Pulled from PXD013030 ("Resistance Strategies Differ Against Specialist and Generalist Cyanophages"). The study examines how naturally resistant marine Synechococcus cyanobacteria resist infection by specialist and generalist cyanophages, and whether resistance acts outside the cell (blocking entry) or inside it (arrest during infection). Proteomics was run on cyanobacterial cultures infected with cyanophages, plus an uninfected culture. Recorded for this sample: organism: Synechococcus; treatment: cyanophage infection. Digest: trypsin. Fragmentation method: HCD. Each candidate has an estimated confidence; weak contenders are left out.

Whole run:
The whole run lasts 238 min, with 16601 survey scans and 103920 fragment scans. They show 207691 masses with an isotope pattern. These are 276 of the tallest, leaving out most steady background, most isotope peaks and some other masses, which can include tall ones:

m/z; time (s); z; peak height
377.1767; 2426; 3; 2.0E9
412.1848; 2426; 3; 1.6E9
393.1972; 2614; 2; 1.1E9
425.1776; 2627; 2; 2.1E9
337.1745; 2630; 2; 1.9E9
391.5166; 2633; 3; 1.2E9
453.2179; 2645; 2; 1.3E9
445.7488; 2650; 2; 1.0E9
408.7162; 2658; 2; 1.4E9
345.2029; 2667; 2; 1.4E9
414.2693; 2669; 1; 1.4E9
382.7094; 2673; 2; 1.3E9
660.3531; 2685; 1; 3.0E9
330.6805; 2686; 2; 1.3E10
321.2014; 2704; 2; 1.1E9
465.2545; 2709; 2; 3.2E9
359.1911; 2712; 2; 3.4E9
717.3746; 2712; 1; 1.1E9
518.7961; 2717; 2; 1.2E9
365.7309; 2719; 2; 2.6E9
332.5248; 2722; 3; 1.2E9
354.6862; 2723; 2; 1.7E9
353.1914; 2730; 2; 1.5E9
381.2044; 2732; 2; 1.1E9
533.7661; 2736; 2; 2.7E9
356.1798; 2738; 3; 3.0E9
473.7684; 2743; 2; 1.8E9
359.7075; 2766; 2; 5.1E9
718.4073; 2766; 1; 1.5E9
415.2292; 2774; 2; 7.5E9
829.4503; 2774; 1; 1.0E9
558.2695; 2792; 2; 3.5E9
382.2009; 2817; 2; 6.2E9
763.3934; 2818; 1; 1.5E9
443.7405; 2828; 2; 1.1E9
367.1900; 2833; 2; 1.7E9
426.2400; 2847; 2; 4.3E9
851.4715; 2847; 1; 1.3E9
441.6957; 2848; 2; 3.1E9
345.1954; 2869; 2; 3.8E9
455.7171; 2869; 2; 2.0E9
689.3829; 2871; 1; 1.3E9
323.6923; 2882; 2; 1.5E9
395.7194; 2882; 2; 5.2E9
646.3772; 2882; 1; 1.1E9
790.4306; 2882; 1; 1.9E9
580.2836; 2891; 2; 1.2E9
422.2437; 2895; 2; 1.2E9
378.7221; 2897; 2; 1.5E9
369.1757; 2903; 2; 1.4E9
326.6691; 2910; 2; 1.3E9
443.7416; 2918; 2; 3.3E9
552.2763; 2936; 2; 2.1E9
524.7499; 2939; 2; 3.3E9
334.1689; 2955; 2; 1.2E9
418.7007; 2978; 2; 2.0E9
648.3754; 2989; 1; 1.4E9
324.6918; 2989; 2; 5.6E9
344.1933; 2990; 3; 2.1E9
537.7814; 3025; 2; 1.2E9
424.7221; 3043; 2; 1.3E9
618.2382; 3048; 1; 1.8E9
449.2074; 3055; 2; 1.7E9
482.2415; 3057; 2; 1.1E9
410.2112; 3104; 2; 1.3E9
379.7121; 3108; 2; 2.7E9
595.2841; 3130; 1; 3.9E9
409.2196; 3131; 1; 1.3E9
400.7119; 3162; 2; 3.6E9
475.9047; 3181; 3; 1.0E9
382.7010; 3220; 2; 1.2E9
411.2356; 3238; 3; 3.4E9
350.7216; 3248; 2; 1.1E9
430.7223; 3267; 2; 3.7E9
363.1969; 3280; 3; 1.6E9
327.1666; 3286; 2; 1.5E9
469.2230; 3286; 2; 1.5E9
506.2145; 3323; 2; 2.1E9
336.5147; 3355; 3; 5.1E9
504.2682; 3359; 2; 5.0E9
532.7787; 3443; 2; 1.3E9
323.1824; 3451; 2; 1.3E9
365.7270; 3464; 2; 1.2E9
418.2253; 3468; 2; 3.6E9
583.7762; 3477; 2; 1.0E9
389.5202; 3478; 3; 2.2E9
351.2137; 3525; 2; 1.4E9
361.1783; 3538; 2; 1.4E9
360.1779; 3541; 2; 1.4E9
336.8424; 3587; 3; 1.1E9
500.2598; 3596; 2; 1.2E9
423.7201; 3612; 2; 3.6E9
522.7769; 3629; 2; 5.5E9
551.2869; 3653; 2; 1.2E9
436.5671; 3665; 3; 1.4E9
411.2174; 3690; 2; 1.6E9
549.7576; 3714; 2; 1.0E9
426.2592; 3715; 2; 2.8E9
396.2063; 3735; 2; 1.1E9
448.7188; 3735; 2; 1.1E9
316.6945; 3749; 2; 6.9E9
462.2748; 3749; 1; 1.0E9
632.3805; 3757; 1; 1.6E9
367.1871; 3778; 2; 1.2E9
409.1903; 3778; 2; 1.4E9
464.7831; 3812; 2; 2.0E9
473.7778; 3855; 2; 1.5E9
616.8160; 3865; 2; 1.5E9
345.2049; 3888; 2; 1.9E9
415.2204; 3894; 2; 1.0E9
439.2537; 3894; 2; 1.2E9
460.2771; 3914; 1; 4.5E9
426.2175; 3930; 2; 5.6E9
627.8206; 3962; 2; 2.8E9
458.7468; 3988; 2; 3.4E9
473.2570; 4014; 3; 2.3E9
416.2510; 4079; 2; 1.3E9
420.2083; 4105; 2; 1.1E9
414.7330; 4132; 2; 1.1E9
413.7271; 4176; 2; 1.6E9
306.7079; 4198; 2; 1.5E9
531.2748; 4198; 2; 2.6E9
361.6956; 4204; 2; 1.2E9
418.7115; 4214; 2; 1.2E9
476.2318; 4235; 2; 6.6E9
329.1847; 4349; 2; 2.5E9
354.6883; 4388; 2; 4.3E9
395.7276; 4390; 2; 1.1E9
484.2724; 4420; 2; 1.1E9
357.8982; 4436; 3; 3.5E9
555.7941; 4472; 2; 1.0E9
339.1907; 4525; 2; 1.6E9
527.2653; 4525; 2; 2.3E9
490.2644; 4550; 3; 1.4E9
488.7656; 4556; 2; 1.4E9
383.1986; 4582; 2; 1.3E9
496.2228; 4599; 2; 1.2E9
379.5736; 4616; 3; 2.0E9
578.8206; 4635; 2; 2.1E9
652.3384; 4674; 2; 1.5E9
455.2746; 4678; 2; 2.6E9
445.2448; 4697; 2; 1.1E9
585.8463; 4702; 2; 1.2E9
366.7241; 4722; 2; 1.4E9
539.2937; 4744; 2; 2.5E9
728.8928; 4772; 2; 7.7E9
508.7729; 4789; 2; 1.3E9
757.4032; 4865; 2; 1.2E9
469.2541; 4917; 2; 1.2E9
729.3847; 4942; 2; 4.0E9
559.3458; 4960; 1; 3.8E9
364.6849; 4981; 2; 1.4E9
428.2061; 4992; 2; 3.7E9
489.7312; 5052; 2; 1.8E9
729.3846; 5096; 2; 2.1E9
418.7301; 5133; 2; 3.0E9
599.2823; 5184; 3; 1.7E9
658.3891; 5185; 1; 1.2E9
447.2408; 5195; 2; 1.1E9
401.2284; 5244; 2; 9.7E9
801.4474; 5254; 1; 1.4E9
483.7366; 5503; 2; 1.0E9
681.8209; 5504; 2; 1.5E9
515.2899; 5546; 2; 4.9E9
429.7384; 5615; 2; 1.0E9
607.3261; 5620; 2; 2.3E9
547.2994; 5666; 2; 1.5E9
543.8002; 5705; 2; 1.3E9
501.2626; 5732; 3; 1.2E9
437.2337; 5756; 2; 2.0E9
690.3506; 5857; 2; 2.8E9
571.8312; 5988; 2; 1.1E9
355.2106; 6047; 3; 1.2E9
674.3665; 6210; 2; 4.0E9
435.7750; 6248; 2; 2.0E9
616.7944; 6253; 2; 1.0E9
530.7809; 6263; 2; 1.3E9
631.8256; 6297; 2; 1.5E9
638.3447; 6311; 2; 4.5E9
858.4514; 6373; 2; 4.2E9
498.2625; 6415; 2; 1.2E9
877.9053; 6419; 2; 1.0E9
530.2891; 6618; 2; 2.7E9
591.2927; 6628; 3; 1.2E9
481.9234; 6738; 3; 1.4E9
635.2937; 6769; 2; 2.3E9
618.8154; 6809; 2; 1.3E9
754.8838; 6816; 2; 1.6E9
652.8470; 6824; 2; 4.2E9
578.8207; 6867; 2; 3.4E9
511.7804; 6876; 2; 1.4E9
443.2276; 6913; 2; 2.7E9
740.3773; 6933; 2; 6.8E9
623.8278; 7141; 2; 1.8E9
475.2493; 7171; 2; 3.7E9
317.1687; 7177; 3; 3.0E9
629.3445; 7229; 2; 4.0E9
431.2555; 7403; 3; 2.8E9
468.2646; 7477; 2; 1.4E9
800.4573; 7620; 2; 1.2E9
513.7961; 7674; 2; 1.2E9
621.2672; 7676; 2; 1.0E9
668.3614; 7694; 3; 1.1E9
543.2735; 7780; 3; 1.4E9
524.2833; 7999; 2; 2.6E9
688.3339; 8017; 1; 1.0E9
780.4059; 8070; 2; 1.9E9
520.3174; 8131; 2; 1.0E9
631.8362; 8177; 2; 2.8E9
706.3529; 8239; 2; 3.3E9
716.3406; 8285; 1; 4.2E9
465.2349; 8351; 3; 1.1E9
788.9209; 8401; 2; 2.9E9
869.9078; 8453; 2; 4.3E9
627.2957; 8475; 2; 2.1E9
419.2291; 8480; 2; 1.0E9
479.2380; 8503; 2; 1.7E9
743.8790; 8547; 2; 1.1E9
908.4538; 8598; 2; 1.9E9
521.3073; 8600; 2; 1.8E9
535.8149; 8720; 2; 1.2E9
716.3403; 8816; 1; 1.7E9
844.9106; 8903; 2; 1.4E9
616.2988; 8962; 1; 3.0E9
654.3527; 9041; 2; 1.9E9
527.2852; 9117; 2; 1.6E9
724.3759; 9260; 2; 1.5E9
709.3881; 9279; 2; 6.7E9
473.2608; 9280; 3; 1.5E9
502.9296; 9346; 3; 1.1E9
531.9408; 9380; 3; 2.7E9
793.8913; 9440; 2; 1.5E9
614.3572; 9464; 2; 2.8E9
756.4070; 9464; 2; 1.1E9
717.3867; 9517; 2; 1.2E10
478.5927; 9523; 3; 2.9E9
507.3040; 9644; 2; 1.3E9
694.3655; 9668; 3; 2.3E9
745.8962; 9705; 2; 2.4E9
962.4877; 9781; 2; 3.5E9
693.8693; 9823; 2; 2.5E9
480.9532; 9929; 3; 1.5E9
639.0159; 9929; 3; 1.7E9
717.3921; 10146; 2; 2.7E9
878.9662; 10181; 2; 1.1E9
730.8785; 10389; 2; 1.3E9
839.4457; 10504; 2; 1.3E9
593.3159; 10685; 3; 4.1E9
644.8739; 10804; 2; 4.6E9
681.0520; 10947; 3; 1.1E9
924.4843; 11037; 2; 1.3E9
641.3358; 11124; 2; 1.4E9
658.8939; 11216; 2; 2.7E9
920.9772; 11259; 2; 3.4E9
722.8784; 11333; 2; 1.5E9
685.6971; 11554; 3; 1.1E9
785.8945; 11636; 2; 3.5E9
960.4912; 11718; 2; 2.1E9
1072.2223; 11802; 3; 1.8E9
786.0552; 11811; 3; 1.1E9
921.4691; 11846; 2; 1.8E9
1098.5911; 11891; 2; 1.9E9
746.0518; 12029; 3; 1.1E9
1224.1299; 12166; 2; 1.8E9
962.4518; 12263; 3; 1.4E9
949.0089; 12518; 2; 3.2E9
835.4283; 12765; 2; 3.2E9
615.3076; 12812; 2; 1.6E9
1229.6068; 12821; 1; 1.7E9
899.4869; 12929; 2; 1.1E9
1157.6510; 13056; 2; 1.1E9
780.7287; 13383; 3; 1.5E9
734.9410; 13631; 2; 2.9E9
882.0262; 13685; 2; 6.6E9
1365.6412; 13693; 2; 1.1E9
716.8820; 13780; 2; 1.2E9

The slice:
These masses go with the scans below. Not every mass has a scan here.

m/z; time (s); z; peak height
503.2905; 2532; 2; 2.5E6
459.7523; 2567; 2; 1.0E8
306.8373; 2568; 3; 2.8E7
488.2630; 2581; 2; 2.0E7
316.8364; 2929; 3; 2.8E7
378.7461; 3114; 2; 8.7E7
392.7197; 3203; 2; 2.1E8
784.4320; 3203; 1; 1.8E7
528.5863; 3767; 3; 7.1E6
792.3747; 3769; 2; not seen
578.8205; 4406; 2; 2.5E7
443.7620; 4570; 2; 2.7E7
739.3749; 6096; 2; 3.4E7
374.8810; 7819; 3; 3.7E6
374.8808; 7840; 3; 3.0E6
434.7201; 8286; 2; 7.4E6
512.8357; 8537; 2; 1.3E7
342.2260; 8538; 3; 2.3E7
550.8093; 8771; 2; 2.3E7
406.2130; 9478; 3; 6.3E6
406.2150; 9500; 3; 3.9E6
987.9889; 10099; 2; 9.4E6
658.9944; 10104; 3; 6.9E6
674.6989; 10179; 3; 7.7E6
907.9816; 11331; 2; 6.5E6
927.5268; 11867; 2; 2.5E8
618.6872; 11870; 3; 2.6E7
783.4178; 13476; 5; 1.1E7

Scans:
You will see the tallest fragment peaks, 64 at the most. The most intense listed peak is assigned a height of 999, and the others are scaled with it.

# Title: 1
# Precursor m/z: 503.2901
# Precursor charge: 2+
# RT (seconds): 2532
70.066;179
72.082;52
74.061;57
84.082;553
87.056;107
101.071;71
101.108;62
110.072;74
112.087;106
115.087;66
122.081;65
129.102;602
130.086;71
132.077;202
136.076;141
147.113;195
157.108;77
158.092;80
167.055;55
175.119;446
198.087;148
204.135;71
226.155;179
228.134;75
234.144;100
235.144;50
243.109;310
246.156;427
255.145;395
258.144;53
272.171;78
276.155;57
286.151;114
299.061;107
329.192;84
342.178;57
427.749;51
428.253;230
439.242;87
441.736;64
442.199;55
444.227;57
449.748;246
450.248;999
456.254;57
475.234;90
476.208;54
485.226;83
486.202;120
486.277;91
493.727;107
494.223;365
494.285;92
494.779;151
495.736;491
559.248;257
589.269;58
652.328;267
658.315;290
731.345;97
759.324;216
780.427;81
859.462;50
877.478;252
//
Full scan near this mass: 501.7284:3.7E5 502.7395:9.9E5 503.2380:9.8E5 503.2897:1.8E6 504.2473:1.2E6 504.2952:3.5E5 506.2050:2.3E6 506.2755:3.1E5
Best hit: KPKPASYSK
Estimated probability: 99%
Interpreted peaks: 70.07 immonium P, 84.08 immonium K-17, 101.11 a1, 129.10 y1-18, 130.09 y1-17, 136.08 immonium Y, 147.11 y1, 226.16 b2, 234.14 y2, 439.24 y8^2, 494.29 parent-18^2, 494.78 parent-17^2, 652.33 y6, 780.43 y7, 859.46 b8, 877.48 y8

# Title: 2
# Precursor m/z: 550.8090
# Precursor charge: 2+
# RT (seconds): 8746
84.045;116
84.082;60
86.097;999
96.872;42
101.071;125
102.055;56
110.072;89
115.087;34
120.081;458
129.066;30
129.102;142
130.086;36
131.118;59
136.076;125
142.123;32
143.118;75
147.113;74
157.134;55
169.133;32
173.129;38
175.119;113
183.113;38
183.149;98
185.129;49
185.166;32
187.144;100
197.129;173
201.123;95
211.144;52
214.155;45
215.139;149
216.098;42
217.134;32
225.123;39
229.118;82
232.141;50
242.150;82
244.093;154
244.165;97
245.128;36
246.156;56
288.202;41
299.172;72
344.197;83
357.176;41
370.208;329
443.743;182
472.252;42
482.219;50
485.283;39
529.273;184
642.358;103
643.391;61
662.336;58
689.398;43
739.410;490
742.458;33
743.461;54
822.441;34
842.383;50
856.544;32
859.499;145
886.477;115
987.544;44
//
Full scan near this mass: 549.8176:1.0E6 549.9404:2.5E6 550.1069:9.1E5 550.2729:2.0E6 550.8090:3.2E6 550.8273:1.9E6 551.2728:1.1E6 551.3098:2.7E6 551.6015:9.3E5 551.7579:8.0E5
Best hit: ITFPIGPEAR
Estimated probability: 99%
Interpreted peaks: 84.05 immonium E-18, 86.10 immonium L/I, 102.06 immonium E, 120.08 immonium F, 175.12 y1, 183.15 internal PI-28, 187.14 a2, 197.13 b2-18, 211.14 internal PI, 215.14 b2, 217.13 internal FP-28, 245.13 internal FP, 246.16 y2, 344.20 b3-18, 370.21 y7^2, 443.74 y8^2, 472.25 y4, 529.27 y5, 642.36 y6, 739.41 y7, 886.48 y8

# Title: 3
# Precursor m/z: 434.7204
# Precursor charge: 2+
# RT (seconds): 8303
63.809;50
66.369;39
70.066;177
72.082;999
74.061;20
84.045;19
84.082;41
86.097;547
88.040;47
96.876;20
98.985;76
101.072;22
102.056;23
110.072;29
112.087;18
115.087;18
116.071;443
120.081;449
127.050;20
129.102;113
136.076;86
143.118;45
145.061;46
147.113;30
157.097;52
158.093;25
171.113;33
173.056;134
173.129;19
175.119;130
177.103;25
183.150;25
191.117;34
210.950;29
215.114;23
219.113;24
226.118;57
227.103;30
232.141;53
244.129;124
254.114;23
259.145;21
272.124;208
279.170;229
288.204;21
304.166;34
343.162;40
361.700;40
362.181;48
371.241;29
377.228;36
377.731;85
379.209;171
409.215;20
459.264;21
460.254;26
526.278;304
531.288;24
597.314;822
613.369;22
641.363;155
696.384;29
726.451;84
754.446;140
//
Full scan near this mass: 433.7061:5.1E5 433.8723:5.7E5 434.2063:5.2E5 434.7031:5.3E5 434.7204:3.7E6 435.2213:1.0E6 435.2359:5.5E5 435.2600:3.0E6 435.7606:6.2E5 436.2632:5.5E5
Best hit: N[Deamidated]GVAFFGR
Estimated probability: 99%
Interpreted peaks: 72.08 immonium V, 88.04 a1, 112.09 immonium R-17, 120.08 immonium F, 129.10 internal GV-28, 143.12 internal VA-28, 145.06 a2, 157.10 internal GV, 158.09 y1-17, 171.11 internal VA, 173.06 b2, 175.12 y1, 191.12 internal AF-28, 215.11 y2-17, 219.11 internal AF, 232.14 y2, 244.13 a3, 254.11 b3-18, 272.12 b3, 343.16 b4, 362.18 y3-17, 379.21 y3, 526.28 y4, 597.31 y5, 696.38 y6

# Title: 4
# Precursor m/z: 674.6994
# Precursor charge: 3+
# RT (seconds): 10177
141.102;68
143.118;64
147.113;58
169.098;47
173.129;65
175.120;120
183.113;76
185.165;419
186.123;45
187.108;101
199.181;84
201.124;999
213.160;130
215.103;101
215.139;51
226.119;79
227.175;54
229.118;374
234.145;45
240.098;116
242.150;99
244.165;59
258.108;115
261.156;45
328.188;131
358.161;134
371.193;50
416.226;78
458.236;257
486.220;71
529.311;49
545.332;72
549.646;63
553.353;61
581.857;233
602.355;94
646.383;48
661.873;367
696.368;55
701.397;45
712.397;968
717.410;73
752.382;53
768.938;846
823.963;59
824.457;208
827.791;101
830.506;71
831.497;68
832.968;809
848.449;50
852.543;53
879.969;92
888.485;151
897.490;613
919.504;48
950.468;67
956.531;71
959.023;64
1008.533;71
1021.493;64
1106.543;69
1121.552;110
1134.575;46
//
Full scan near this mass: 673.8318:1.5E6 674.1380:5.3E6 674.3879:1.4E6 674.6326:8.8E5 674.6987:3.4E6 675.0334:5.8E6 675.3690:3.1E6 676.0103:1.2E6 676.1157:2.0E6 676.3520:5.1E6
Best hit: DLEQLTC[Carbamidomethyl]GPRPLLIGPSR
Estimated probability: 99%
Interpreted peaks: 175.12 y1, 199.18 internal LL-28, 201.12 a2, 215.14 internal LT, 227.18 internal LL, 229.12 b2, 240.10 internal EQ-18, 242.15 internal QL, 258.11 internal EQ, 358.16 b3, 371.19 internal LEQ, 416.23 y4, 486.22 b4, 529.31 y5, 581.86 y11^2, 661.87 y12^2, 712.40 y13^2, 768.94 y14^2, 823.96 y15-18^2, 824.46 y15-17^2, 832.97 y15^2, 888.49 y16-18^2, 897.49 y16^2

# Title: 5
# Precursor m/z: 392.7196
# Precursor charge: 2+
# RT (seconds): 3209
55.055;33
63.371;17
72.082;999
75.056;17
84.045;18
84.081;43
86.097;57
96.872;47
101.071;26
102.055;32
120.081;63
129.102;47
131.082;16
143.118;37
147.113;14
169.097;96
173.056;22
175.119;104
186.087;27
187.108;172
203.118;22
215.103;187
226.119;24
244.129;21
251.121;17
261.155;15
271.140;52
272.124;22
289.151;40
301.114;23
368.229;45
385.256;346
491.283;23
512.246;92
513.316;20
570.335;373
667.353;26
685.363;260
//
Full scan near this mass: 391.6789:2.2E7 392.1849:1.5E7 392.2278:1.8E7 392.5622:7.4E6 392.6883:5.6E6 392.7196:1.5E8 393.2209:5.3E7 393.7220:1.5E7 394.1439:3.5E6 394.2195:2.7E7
Best hit: VDGQPLR
Estimated probability: 99%
Interpreted peaks: 72.08 immonium V, 84.05 immonium Q-17, 86.10 immonium L/I, 101.07 immonium Q, 173.06 internal DG, 175.12 y1, 186.09 internal GQ, 187.11 a2, 215.10 b2, 226.12 internal QP, 244.13 a3, 272.12 b3, 301.11 internal DGQ, 368.23 y3-17, 385.26 y3, 513.32 y4, 570.34 y5, 667.35 y6-18, 685.36 y6

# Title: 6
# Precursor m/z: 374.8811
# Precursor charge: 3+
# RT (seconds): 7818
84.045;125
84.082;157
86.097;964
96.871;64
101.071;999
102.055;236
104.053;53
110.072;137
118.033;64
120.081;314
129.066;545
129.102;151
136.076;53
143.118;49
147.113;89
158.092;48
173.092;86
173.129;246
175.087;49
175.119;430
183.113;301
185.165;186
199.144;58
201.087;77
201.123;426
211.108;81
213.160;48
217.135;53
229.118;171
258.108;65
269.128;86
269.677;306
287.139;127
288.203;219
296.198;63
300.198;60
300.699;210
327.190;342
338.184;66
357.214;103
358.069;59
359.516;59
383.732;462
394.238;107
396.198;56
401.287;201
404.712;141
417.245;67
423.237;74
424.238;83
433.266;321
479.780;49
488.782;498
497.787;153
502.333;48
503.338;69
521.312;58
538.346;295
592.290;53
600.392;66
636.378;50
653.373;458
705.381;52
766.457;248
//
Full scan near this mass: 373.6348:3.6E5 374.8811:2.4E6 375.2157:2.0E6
Best hit: GAEVIDHLLR
Estimated probability: 99%
Interpreted peaks: 84.05 immonium E-18, 86.10 immonium L/I, 101.07 a2, 102.06 immonium E, 110.07 immonium H, 129.07 b2, 158.09 y1-17, 173.09 internal AE-28, 175.12 y1, 185.17 internal VI-28, 201.09 internal AE, 201.12 internal EV-28, 211.11 internal EV-18, 213.16 internal VI, 229.12 internal EV, 258.11 b3, 269.68 y4^2, 288.20 y2, 327.19 y5^2, 383.73 y6^2, 401.29 y3, 433.27 y7^2, 488.78 y8-18^2, 497.79 y8^2, 538.35 y4, 653.37 y5, 766.46 y6

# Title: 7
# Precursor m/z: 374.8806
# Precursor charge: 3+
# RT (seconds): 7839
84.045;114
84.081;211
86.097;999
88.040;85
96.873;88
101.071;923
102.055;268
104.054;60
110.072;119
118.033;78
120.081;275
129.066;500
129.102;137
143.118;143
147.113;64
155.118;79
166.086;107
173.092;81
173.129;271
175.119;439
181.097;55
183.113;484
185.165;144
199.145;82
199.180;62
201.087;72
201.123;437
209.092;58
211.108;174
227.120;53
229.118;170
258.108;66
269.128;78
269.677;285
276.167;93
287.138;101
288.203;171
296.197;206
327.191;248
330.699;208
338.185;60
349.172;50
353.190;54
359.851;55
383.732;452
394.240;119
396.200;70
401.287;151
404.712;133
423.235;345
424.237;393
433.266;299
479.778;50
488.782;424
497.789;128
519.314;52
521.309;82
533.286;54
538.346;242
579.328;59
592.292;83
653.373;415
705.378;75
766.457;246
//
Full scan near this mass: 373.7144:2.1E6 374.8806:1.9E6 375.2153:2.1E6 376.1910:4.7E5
Same precursor as scan 6 and at about the same time. Shared peaks include that scan's y4, y4^2, y5, y5^2, y6, y6^2, y7^2 and y8^2.
Best hit: GAEVIDHLLR
Estimated probability: 99%
Interpreted peaks: 84.05 immonium E-18, 86.10 immonium L/I, 88.04 immonium D, 101.07 a2, 102.06 immonium E, 110.07 immonium H, 129.07 b2, 173.09 internal AE-28, 175.12 y1, 201.09 internal AE, 201.12 internal EV-28, 211.11 internal EV-18, 229.12 internal EV, 258.11 b3, 269.68 y4^2, 288.20 y2, 327.19 y5^2, 383.73 y6^2, 401.29 y3, 433.27 y7^2, 488.78 y8-18^2, 497.79 y8^2, 538.35 y4, 653.37 y5, 766.46 y6

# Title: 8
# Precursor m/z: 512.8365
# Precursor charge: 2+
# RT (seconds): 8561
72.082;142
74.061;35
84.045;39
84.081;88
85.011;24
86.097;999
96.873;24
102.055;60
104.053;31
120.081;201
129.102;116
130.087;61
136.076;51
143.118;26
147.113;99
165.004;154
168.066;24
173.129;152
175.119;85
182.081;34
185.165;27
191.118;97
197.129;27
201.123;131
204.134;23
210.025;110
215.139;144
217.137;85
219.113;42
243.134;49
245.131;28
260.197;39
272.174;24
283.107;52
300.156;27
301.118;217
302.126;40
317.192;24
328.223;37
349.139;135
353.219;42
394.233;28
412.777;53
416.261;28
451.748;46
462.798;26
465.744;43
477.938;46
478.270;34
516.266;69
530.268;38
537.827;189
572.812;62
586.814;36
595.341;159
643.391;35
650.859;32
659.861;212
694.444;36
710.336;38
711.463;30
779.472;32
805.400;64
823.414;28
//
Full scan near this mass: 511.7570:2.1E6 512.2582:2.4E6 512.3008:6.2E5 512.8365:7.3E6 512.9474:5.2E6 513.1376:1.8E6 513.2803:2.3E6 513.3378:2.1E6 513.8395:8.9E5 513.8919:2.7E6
Best hit: SLIGLLRPR
Estimated probability: 90%
Interpreted peaks: 86.10 immonium L/I, 173.13 a2, 175.12 y1, 201.12 b2, 272.17 y2, 353.22 b4-18, 412.78 y7^2, 711.46 y6

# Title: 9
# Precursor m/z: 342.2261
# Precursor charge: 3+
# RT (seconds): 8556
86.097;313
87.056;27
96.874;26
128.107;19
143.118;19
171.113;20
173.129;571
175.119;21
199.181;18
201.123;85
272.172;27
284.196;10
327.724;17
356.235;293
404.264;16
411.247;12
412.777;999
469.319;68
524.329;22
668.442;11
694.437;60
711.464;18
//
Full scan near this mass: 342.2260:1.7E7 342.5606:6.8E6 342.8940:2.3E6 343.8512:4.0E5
Same neutral mass as scan 8, in a different charge state and at about the same time. Recurring here: scan 8's b2, y1, y2, y6 and y7^2.
Best hit: SLIGLLRPR
Estimated probability: 99%
Interpreted peaks: 86.10 immonium L/I, 143.12 internal IG-28, 171.11 internal IG, 173.13 a2, 175.12 y1, 201.12 b2, 272.17 y2, 284.20 internal LIG, 327.72 y5^2, 356.24 y6^2, 404.26 y7-17^2, 411.25 y3-17, 412.78 y7^2, 469.32 y8^2, 524.33 y4-17, 694.44 y6-17, 711.46 y6

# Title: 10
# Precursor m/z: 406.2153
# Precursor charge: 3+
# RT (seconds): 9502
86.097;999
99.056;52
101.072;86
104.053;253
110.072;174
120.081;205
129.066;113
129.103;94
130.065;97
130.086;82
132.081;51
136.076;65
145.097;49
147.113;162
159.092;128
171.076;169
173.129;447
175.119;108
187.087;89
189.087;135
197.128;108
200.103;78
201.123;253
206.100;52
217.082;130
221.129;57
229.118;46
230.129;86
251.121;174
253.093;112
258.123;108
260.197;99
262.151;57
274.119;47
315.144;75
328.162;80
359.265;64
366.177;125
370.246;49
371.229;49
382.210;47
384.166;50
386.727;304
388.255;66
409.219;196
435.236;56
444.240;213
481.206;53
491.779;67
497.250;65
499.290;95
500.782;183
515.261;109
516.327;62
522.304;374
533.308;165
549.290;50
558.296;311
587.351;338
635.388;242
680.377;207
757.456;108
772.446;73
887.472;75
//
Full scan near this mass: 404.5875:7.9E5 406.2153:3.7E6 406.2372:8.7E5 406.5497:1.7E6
Best hit: TDIDHLLFSR
Estimated probability: 99%
Interpreted peaks: 86.10 immonium L/I, 110.07 immonium H, 120.08 immonium F, 175.12 y1, 189.09 a2, 201.12 internal DI-28, 217.08 b2, 229.12 internal DI, 253.09 internal DH, 262.15 y2, 366.18 internal IDH, 386.73 y6^2, 409.22 y3, 435.24 y7-18^2, 444.24 y7^2, 481.21 internal DIDH, 491.78 y8-18^2, 500.78 y8^2, 522.30 y4, 549.29 y9-18^2, 558.30 y9^2, 635.39 y5, 772.45 y6, 887.47 y7

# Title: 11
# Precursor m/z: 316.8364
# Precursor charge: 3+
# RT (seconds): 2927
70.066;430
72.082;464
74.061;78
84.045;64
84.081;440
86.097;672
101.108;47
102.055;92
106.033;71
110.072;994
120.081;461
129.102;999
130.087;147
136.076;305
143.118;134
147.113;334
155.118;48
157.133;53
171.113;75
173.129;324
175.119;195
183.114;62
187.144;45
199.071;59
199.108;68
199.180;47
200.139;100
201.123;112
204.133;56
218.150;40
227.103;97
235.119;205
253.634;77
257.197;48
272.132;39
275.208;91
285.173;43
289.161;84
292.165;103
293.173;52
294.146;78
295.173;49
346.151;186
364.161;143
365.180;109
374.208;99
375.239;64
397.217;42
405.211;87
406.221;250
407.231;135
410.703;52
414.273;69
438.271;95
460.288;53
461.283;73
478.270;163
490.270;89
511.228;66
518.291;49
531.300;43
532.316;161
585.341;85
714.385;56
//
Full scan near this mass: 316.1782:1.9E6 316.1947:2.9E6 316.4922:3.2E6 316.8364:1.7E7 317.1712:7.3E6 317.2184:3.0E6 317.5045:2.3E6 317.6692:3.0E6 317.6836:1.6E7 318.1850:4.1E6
Best hit: HPEFYKK
Estimated probability: 99%
Interpreted peaks: 70.07 immonium P, 74.06 y1^2, 84.05 immonium E-18, 84.08 immonium K-17, 101.11 immonium K, 102.06 immonium E, 110.07 immonium H, 120.08 immonium F, 129.10 y1-18, 130.09 y1-17, 136.08 immonium Y, 147.11 y1, 235.12 b2, 257.20 y2-18, 275.21 y2, 293.17 y4^2, 346.15 b3-18, 364.16 b3, 397.22 y6-18^2, 406.22 y6^2, 438.27 y3, 511.23 b4, 585.34 y4, 714.39 y5

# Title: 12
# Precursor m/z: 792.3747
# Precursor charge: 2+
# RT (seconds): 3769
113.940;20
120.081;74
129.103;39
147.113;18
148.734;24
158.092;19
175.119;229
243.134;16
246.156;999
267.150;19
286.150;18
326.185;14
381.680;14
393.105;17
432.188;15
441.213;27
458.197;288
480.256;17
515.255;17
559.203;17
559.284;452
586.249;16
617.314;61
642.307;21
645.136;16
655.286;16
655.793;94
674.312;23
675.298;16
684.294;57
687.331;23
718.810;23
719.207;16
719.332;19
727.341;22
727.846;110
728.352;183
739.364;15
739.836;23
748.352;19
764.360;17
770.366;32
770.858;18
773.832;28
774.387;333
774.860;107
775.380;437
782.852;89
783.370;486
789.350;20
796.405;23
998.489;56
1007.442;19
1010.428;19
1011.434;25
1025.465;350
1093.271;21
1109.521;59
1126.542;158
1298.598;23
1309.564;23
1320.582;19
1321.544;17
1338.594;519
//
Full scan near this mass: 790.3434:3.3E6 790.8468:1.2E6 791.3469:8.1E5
Best hit: ERGDQPLNDTPDAR
Estimated probability: 99%
Interpreted peaks: 158.09 y1-17, 175.12 y1, 246.16 y2, 286.15 b2, 441.21 y4-17, 458.20 b4, 559.28 y5, 674.31 y6, 719.33 y13-17^2, 727.85 y13^2, 728.35 y13^2 iso1, 783.37 parent-18^2, 796.41 b7, 998.49 y9, 1007.44 b9-18, 1025.47 b9, 1109.52 y10-17, 1126.54 y10, 1298.60 y12, 1320.58 b12-18, 1338.59 b12

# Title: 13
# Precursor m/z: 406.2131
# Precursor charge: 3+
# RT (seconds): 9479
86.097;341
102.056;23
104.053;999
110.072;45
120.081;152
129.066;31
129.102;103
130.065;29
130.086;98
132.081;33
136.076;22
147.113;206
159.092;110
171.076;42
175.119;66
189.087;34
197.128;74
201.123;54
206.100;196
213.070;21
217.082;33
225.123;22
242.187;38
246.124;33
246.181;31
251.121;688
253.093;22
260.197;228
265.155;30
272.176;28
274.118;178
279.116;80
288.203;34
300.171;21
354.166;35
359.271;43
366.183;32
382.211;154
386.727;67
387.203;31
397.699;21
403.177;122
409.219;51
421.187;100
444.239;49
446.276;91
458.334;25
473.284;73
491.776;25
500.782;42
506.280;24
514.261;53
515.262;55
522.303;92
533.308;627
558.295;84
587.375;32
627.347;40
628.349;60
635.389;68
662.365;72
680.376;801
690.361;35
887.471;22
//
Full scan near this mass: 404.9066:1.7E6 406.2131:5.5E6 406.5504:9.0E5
The same precursor as scan 10 and at about the same time. The peaks in common include scan 10's y3, y4, y5, y6^2, y7, y7^2, y8^2 and y9^2.
Best hit: TDIDHLLFSR
Estimated probability: 90%
Interpreted peaks: 86.10 immonium L/I, 110.07 immonium H, 120.08 immonium F, 175.12 y1, 189.09 a2, 217.08 b2, 386.73 y6^2, 409.22 y3, 444.24 y7^2, 491.78 y8-18^2, 500.78 y8^2, 522.30 y4, 558.30 y9^2, 635.39 y5, 887.47 y7

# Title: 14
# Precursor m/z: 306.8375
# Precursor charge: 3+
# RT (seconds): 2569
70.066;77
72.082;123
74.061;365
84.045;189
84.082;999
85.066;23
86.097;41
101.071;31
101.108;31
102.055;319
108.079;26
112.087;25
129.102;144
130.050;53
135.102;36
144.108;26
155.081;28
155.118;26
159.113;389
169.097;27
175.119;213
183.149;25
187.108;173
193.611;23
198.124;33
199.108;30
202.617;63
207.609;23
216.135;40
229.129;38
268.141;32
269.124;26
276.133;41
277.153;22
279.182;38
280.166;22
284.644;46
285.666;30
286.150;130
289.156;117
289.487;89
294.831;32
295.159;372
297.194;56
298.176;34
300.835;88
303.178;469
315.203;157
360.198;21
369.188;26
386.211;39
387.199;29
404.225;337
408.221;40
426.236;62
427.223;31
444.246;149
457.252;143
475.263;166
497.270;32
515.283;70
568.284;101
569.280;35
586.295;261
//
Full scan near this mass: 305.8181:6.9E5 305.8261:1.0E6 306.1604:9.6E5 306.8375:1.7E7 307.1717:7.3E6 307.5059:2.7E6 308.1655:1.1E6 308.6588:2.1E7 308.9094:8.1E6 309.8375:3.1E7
Best hit: KSVEATQR
Estimated probability: 99%
Interpreted peaks: 72.08 immonium V, 74.06 immonium T, 84.05 immonium E-18, 84.08 immonium K-17, 101.07 immonium Q, 101.11 a1, 102.06 immonium E, 112.09 immonium R-17, 159.11 internal SV-28, 169.10 internal SV-18, 175.12 y1, 187.11 internal SV, 193.61 y3-18^2, 198.12 b2-18, 199.11 b2-17, 202.62 y3^2, 216.14 b2, 229.13 y4-18^2, 286.15 y2-17, 297.19 b3-18, 298.18 b3-17, 300.84 parent-18^3, 303.18 y2, 315.20 b3, 386.21 y3-18, 387.20 y3-17, 404.23 y3, 426.24 b4-18, 427.22 b4-17, 444.25 b4, 457.25 y4-18, 475.26 y4, 497.27 b5-18, 515.28 b5, 586.30 y5-18

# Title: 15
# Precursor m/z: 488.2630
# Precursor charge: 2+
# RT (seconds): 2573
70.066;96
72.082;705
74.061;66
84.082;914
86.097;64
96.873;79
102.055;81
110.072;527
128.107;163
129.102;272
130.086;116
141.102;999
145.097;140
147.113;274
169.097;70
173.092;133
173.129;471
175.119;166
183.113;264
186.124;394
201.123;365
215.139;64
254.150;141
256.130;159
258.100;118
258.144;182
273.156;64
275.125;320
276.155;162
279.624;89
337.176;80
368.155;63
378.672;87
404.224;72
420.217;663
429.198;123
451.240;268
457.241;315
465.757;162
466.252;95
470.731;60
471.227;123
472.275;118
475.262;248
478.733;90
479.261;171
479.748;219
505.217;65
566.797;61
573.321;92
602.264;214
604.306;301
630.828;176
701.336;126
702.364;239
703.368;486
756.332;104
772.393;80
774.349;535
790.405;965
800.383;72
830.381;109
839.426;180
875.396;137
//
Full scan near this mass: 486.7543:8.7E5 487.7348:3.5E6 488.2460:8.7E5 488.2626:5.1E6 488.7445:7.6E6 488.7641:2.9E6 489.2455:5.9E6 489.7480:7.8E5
Compared with scan 14, the neutral mass is about 57.02 Da heavier. The peaks in common include that scan's y1, y3 and y4. Moved by the same mass: that scan's b2 to 273.16.
Best hit: K[Carbamidomethyl]SVEATQR
Estimated probability: 65%
Next best: [Carbamidomethyl]-KSVEATQR [20%]
Positional isomers that this scan does not fully resolve.
Interpreted peaks (first sequence): 72.08 immonium V, 74.06 immonium T, 102.06 immonium E, 175.12 y1, 256.13 b2-17, 273.16 b2, 337.18 b6^2, 404.22 y3, 475.26 y4, 479.26 parent-18^2, 479.75 parent-17^2, 604.31 y5, 703.37 y6, 772.39 y7-18, 790.41 y7

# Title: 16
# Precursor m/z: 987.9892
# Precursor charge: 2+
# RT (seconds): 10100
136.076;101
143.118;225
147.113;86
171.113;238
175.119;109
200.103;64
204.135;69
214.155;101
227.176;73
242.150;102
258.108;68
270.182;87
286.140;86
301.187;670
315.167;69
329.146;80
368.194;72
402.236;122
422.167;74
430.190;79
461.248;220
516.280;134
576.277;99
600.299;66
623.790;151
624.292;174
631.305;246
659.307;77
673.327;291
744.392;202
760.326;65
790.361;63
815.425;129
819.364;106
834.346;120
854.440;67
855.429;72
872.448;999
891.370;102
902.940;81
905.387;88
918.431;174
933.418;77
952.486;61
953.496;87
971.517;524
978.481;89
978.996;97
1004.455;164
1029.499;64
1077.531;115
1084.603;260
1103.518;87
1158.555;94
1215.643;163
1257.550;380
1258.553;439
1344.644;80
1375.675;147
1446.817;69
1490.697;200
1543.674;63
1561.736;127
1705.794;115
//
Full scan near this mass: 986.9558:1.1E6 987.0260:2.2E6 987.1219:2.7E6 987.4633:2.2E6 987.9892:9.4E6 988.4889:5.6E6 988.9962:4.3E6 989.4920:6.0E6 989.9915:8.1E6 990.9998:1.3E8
Best hit: AVVGSADC[Carbamidomethyl]MLVGAIDNTPGK
Estimated probability: 99%
Interpreted peaks: 143.12 a2, 147.11 y1, 171.11 b2, 204.14 y2, 242.15 internal GAI, 270.18 b3, 301.19 y3, 315.17 internal VGSA, 402.24 y4, 516.28 y5, 600.30 b7, 631.31 y6, 744.39 y7, 760.33 b8, 815.43 y8, 854.44 y9-18, 855.43 y9-17, 872.45 y9, 891.37 b9, 902.94 y18^2, 971.52 y10, 1004.46 b10, 1084.60 y11, 1103.52 b11, 1215.64 y12, 1375.68 y13, 1490.70 y14, 1561.74 y15, 1705.79 y17

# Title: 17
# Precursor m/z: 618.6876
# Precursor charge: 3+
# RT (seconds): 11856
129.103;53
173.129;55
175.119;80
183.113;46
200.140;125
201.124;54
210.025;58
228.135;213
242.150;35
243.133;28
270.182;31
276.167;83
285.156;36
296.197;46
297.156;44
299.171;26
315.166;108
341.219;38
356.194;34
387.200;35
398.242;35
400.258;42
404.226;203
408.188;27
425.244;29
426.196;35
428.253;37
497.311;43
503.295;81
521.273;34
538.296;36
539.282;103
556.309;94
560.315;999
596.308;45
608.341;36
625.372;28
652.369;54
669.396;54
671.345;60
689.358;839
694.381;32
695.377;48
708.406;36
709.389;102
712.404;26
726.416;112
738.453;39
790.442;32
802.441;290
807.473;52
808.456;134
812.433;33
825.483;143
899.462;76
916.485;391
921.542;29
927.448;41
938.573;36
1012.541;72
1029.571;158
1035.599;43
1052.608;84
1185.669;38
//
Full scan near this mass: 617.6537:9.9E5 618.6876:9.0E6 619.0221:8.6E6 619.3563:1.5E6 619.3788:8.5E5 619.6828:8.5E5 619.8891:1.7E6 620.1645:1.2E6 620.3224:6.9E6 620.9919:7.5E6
Best hit: LSNLGALGVLNLEGVQTR
Estimated probability: 99%
Interpreted peaks: 173.13 a2, 175.12 y1, 183.11 b2-18, 200.14 internal NL-28, 201.12 b2, 228.14 internal NL, 242.15 internal LGA, 243.13 internal LE, 270.18 internal LGV, 276.17 y2, 285.16 internal NLG, 297.16 b3-18, 299.17 internal GALG, 315.17 b3, 341.22 internal LNL, 356.19 internal NLGA, 387.20 y3-17, 400.26 a4, 404.23 y3, 428.25 b4, 503.30 y4, 538.30 b6-18, 539.28 b6-17, 556.31 b6, 560.32 y5, 652.37 b7-17, 669.40 b7, 671.35 y6-18, 689.36 y6, 708.41 b8-18, 709.39 b8-17, 726.42 b8, 802.44 y7, 807.47 b9-18, 808.46 b9-17, 825.48 b9, 899.46 y8-17, 916.49 y8, 921.54 b10-17, 938.57 b10, 1012.54 y9-17, 1029.57 y9, 1052.61 b11, 1185.67 y11

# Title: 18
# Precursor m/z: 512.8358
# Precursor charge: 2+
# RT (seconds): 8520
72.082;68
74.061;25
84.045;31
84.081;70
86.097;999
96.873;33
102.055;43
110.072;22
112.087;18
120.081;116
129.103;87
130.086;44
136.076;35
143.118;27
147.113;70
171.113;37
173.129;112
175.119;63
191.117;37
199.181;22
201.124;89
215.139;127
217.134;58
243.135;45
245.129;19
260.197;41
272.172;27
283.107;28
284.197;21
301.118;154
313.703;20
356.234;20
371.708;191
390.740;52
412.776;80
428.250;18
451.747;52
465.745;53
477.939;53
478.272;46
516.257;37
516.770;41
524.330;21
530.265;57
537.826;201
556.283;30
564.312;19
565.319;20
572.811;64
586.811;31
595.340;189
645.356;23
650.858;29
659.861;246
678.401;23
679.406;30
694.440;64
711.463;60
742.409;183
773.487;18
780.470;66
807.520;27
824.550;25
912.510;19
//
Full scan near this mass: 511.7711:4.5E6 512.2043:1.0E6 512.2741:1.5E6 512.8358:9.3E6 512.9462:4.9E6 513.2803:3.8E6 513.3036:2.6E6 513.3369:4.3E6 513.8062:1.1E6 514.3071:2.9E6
The same neutral mass as scan 9, in a different charge state. Recurring here: scan 9's b2, y1, y2, y6, y6^2 and y7^2.
Best hit: SLIGLLRPR
Estimated probability: 95%
Interpreted peaks: 86.10 immonium L/I, 112.09 immonium R-17, 173.13 a2, 175.12 y1, 201.12 b2, 272.17 y2, 284.20 internal LIG, 356.23 y6^2, 412.78 y7^2, 524.33 y4-17, 694.44 y6-17, 711.46 y6, 807.52 y7-17, 824.55 y7

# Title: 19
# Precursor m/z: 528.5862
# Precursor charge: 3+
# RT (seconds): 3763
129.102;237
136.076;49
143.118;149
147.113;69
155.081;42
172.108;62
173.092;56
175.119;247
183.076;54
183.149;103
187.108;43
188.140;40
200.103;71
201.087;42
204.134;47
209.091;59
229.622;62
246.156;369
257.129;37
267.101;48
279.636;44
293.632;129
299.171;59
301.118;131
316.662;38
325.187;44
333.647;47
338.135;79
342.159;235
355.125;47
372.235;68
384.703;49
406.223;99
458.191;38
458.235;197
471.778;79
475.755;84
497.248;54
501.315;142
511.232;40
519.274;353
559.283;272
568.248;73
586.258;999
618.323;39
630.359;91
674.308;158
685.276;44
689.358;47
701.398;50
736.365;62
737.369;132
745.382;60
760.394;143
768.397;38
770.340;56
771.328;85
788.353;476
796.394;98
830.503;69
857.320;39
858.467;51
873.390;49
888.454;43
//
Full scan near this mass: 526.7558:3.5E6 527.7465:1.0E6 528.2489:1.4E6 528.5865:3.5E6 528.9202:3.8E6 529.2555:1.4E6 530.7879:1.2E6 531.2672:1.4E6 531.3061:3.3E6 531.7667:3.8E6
The same neutral mass as scan 12, at another charge and at about the same time. Shared peaks include that scan's b7, y1, y2, y5 and y6.
Best hit: ERGDQPLNDTPDAR
Estimated probability: 99%
Interpreted peaks: 175.12 y1, 229.62 y4^2, 246.16 y2, 293.63 b5^2, 325.19 internal PLN, 333.65 b6-17^2, 342.16 b6^2, 458.24 y4, 559.28 y5, 568.25 b5-18, 586.26 b5, 674.31 y6, 768.40 a7, 770.34 y7-18, 771.33 y7-17, 788.35 y7, 796.39 b7

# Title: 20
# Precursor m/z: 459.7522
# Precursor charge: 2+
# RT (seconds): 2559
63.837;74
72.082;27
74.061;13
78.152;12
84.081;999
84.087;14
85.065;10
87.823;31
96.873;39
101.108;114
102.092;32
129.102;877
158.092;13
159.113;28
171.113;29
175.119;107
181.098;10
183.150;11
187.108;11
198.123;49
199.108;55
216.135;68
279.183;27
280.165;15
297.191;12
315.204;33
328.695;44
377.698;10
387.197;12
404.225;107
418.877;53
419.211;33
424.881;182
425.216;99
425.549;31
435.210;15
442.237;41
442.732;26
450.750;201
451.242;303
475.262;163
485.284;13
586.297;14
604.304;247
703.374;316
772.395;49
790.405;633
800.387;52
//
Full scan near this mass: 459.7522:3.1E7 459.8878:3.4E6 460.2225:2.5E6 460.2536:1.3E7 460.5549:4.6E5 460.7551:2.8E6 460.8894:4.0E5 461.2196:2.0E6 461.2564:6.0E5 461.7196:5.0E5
Same neutral mass as scan 14, at another charge and at about the same time. The peaks in common include that scan's b2, b3, y1, y3 and y4.
Best hit: KSVEATQR
Estimated probability: 90%
Interpreted peaks: 72.08 immonium V, 74.06 immonium T, 84.08 immonium K-17, 101.11 a1, 158.09 y1-17, 159.11 internal SV-28, 175.12 y1, 187.11 internal SV, 198.12 b2-18, 199.11 b2-17, 216.14 b2, 297.19 b3-18, 315.20 b3, 387.20 y3-17, 404.23 y3, 450.75 parent-18^2, 451.24 parent-17^2, 475.26 y4, 586.30 y5-18, 604.30 y5, 703.37 y6, 772.40 y7-18, 790.41 y7

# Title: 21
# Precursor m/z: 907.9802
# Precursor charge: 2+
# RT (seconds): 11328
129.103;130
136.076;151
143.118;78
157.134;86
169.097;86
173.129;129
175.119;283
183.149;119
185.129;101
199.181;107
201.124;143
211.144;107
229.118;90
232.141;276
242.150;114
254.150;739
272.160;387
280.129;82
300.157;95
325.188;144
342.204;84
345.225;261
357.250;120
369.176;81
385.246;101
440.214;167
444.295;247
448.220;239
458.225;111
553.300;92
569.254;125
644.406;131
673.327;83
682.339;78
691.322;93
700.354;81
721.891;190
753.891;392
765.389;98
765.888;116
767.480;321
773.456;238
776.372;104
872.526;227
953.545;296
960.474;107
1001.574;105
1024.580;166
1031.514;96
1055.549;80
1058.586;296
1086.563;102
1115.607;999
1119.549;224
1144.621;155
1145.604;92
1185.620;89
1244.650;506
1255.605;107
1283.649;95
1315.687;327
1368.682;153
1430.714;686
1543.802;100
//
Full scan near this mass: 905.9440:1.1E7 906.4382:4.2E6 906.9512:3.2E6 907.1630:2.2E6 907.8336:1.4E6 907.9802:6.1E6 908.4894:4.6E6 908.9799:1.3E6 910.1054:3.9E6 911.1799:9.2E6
Best hit: GTLIDAEGGEVETVVLGR
Estimated probability: 99%
Interpreted peaks: 173.13 internal TV-28, 175.12 y1, 201.12 internal TV, 229.12 internal ID, 232.14 y2, 254.15 b3-18, 272.16 b3, 300.16 internal IDA, 342.20 internal LID, 345.23 y3, 357.25 a4, 385.25 b4, 444.30 y4, 553.30 b6-18, 644.41 y6, 682.34 b7-18, 700.35 b7, 773.46 y7, 872.53 y8, 1001.57 y9, 1058.59 y10, 1115.61 y11, 1244.65 y12, 1315.69 y13, 1430.71 y14, 1543.80 y15

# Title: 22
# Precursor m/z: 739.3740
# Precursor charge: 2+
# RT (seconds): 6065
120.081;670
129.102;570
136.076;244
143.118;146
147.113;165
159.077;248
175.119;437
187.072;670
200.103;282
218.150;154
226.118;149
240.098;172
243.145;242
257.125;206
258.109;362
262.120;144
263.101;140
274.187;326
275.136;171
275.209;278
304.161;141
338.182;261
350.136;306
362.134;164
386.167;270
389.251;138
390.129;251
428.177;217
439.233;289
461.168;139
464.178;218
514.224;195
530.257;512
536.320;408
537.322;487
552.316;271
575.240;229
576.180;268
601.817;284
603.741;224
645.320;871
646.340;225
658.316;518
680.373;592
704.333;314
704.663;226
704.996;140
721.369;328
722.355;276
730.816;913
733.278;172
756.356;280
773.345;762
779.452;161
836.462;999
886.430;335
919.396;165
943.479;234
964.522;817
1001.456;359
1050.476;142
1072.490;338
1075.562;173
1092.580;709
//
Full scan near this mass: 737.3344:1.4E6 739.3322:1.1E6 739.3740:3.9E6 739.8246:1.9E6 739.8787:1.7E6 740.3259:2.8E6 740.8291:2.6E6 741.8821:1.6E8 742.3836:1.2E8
Best hit: DAAQQQGVQLTYR
Estimated probability: 99%
Interpreted peaks: 136.08 immonium Y, 159.08 a2, 175.12 y1, 187.07 b2, 240.10 b3-18, 258.11 b3, 338.18 y2, 386.17 b4, 439.23 y3, 514.22 b5, 552.32 y4, 601.82 y10-18^2, 646.34 y11^2, 680.37 y5, 836.46 y7, 964.52 y8, 1075.56 y9-17, 1092.58 y9

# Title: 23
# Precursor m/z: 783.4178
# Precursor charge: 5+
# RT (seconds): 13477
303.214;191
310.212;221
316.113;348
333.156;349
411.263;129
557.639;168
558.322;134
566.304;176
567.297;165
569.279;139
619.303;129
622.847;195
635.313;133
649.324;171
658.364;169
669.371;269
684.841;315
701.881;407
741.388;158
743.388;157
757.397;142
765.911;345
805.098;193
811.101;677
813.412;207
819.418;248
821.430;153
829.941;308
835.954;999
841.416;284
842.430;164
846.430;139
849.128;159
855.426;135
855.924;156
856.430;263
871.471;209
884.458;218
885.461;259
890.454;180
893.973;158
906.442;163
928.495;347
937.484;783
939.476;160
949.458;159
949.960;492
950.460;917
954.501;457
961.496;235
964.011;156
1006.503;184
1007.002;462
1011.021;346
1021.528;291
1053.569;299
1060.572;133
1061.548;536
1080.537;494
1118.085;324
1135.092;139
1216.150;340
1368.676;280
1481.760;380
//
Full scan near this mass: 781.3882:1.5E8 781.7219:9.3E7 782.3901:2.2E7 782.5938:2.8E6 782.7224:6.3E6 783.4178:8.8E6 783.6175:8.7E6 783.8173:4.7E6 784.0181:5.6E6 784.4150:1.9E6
Best hit: LRDQGVN[Deamidated]GLVDEALPVLTFSQQQSALAVAAHLAHADR with an M+1 precursor
Estimated probability: 90%
Interpreted peaks: 310.21 internal LPV, 316.11 internal DEA, 411.26 internal PVLT, 566.30 y11^2, 569.28 y5, 622.85 y12^2, 649.32 b12^2, 658.36 y13^2, 669.37 b6, 684.84 b13^2, 701.88 y14^2, 741.39 b14^2, 757.40 y15-17^2, 765.91 y15^2, 811.10 y23^3, 819.42 y7, 821.43 y16-17^2, 829.94 y16^2, 841.42 b8, 885.46 y17-17^2, 890.45 y8, 893.97 y17^2, 937.48 y18^2, 954.50 b9, 961.50 y9, 1011.02 y19^2, 1053.57 b10, 1060.57 y10, 1061.55 y20^2, 1118.09 y21^2, 1216.15 y23^2, 1368.68 b13, 1481.76 b14

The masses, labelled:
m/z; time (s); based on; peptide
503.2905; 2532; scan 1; KPKPASYSK
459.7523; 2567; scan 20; KSVEATQR
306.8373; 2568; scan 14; KSVEATQR
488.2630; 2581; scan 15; K[Carbamidomethyl]SVEATQR (site uncertain)
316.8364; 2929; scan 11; HPEFYKK
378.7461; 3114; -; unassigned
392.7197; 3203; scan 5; VDGQPLR
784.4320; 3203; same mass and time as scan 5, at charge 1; VDGQPLR
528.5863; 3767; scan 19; ERGDQPLNDTPDAR
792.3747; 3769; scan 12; ERGDQPLNDTPDAR
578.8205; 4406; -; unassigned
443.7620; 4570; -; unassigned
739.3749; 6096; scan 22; DAAQQQGVQLTYR
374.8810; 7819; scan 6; GAEVIDHLLR
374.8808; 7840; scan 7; GAEVIDHLLR
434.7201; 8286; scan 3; N[Deamidated]GVAFFGR
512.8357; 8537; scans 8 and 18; SLIGLLRPR
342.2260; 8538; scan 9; SLIGLLRPR
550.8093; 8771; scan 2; ITFPIGPEAR
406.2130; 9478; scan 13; TDIDHLLFSR
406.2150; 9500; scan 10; TDIDHLLFSR
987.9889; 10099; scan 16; AVVGSADC[Carbamidomethyl]MLVGAIDNTPGK
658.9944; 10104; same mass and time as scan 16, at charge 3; AVVGSADC[Carbamidomethyl]MLVGAIDNTPGK
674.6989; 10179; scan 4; DLEQLTC[Carbamidomethyl]GPRPLLIGPSR
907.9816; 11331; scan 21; GTLIDAEGGEVETVVLGR
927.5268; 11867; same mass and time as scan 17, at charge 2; LSNLGALGVLNLEGVQTR
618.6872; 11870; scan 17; LSNLGALGVLNLEGVQTR
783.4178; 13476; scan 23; LRDQGVN[Deamidated]GLVDEALPVLTFSQQQSALAVAAHLAHADR with an M+1 precursor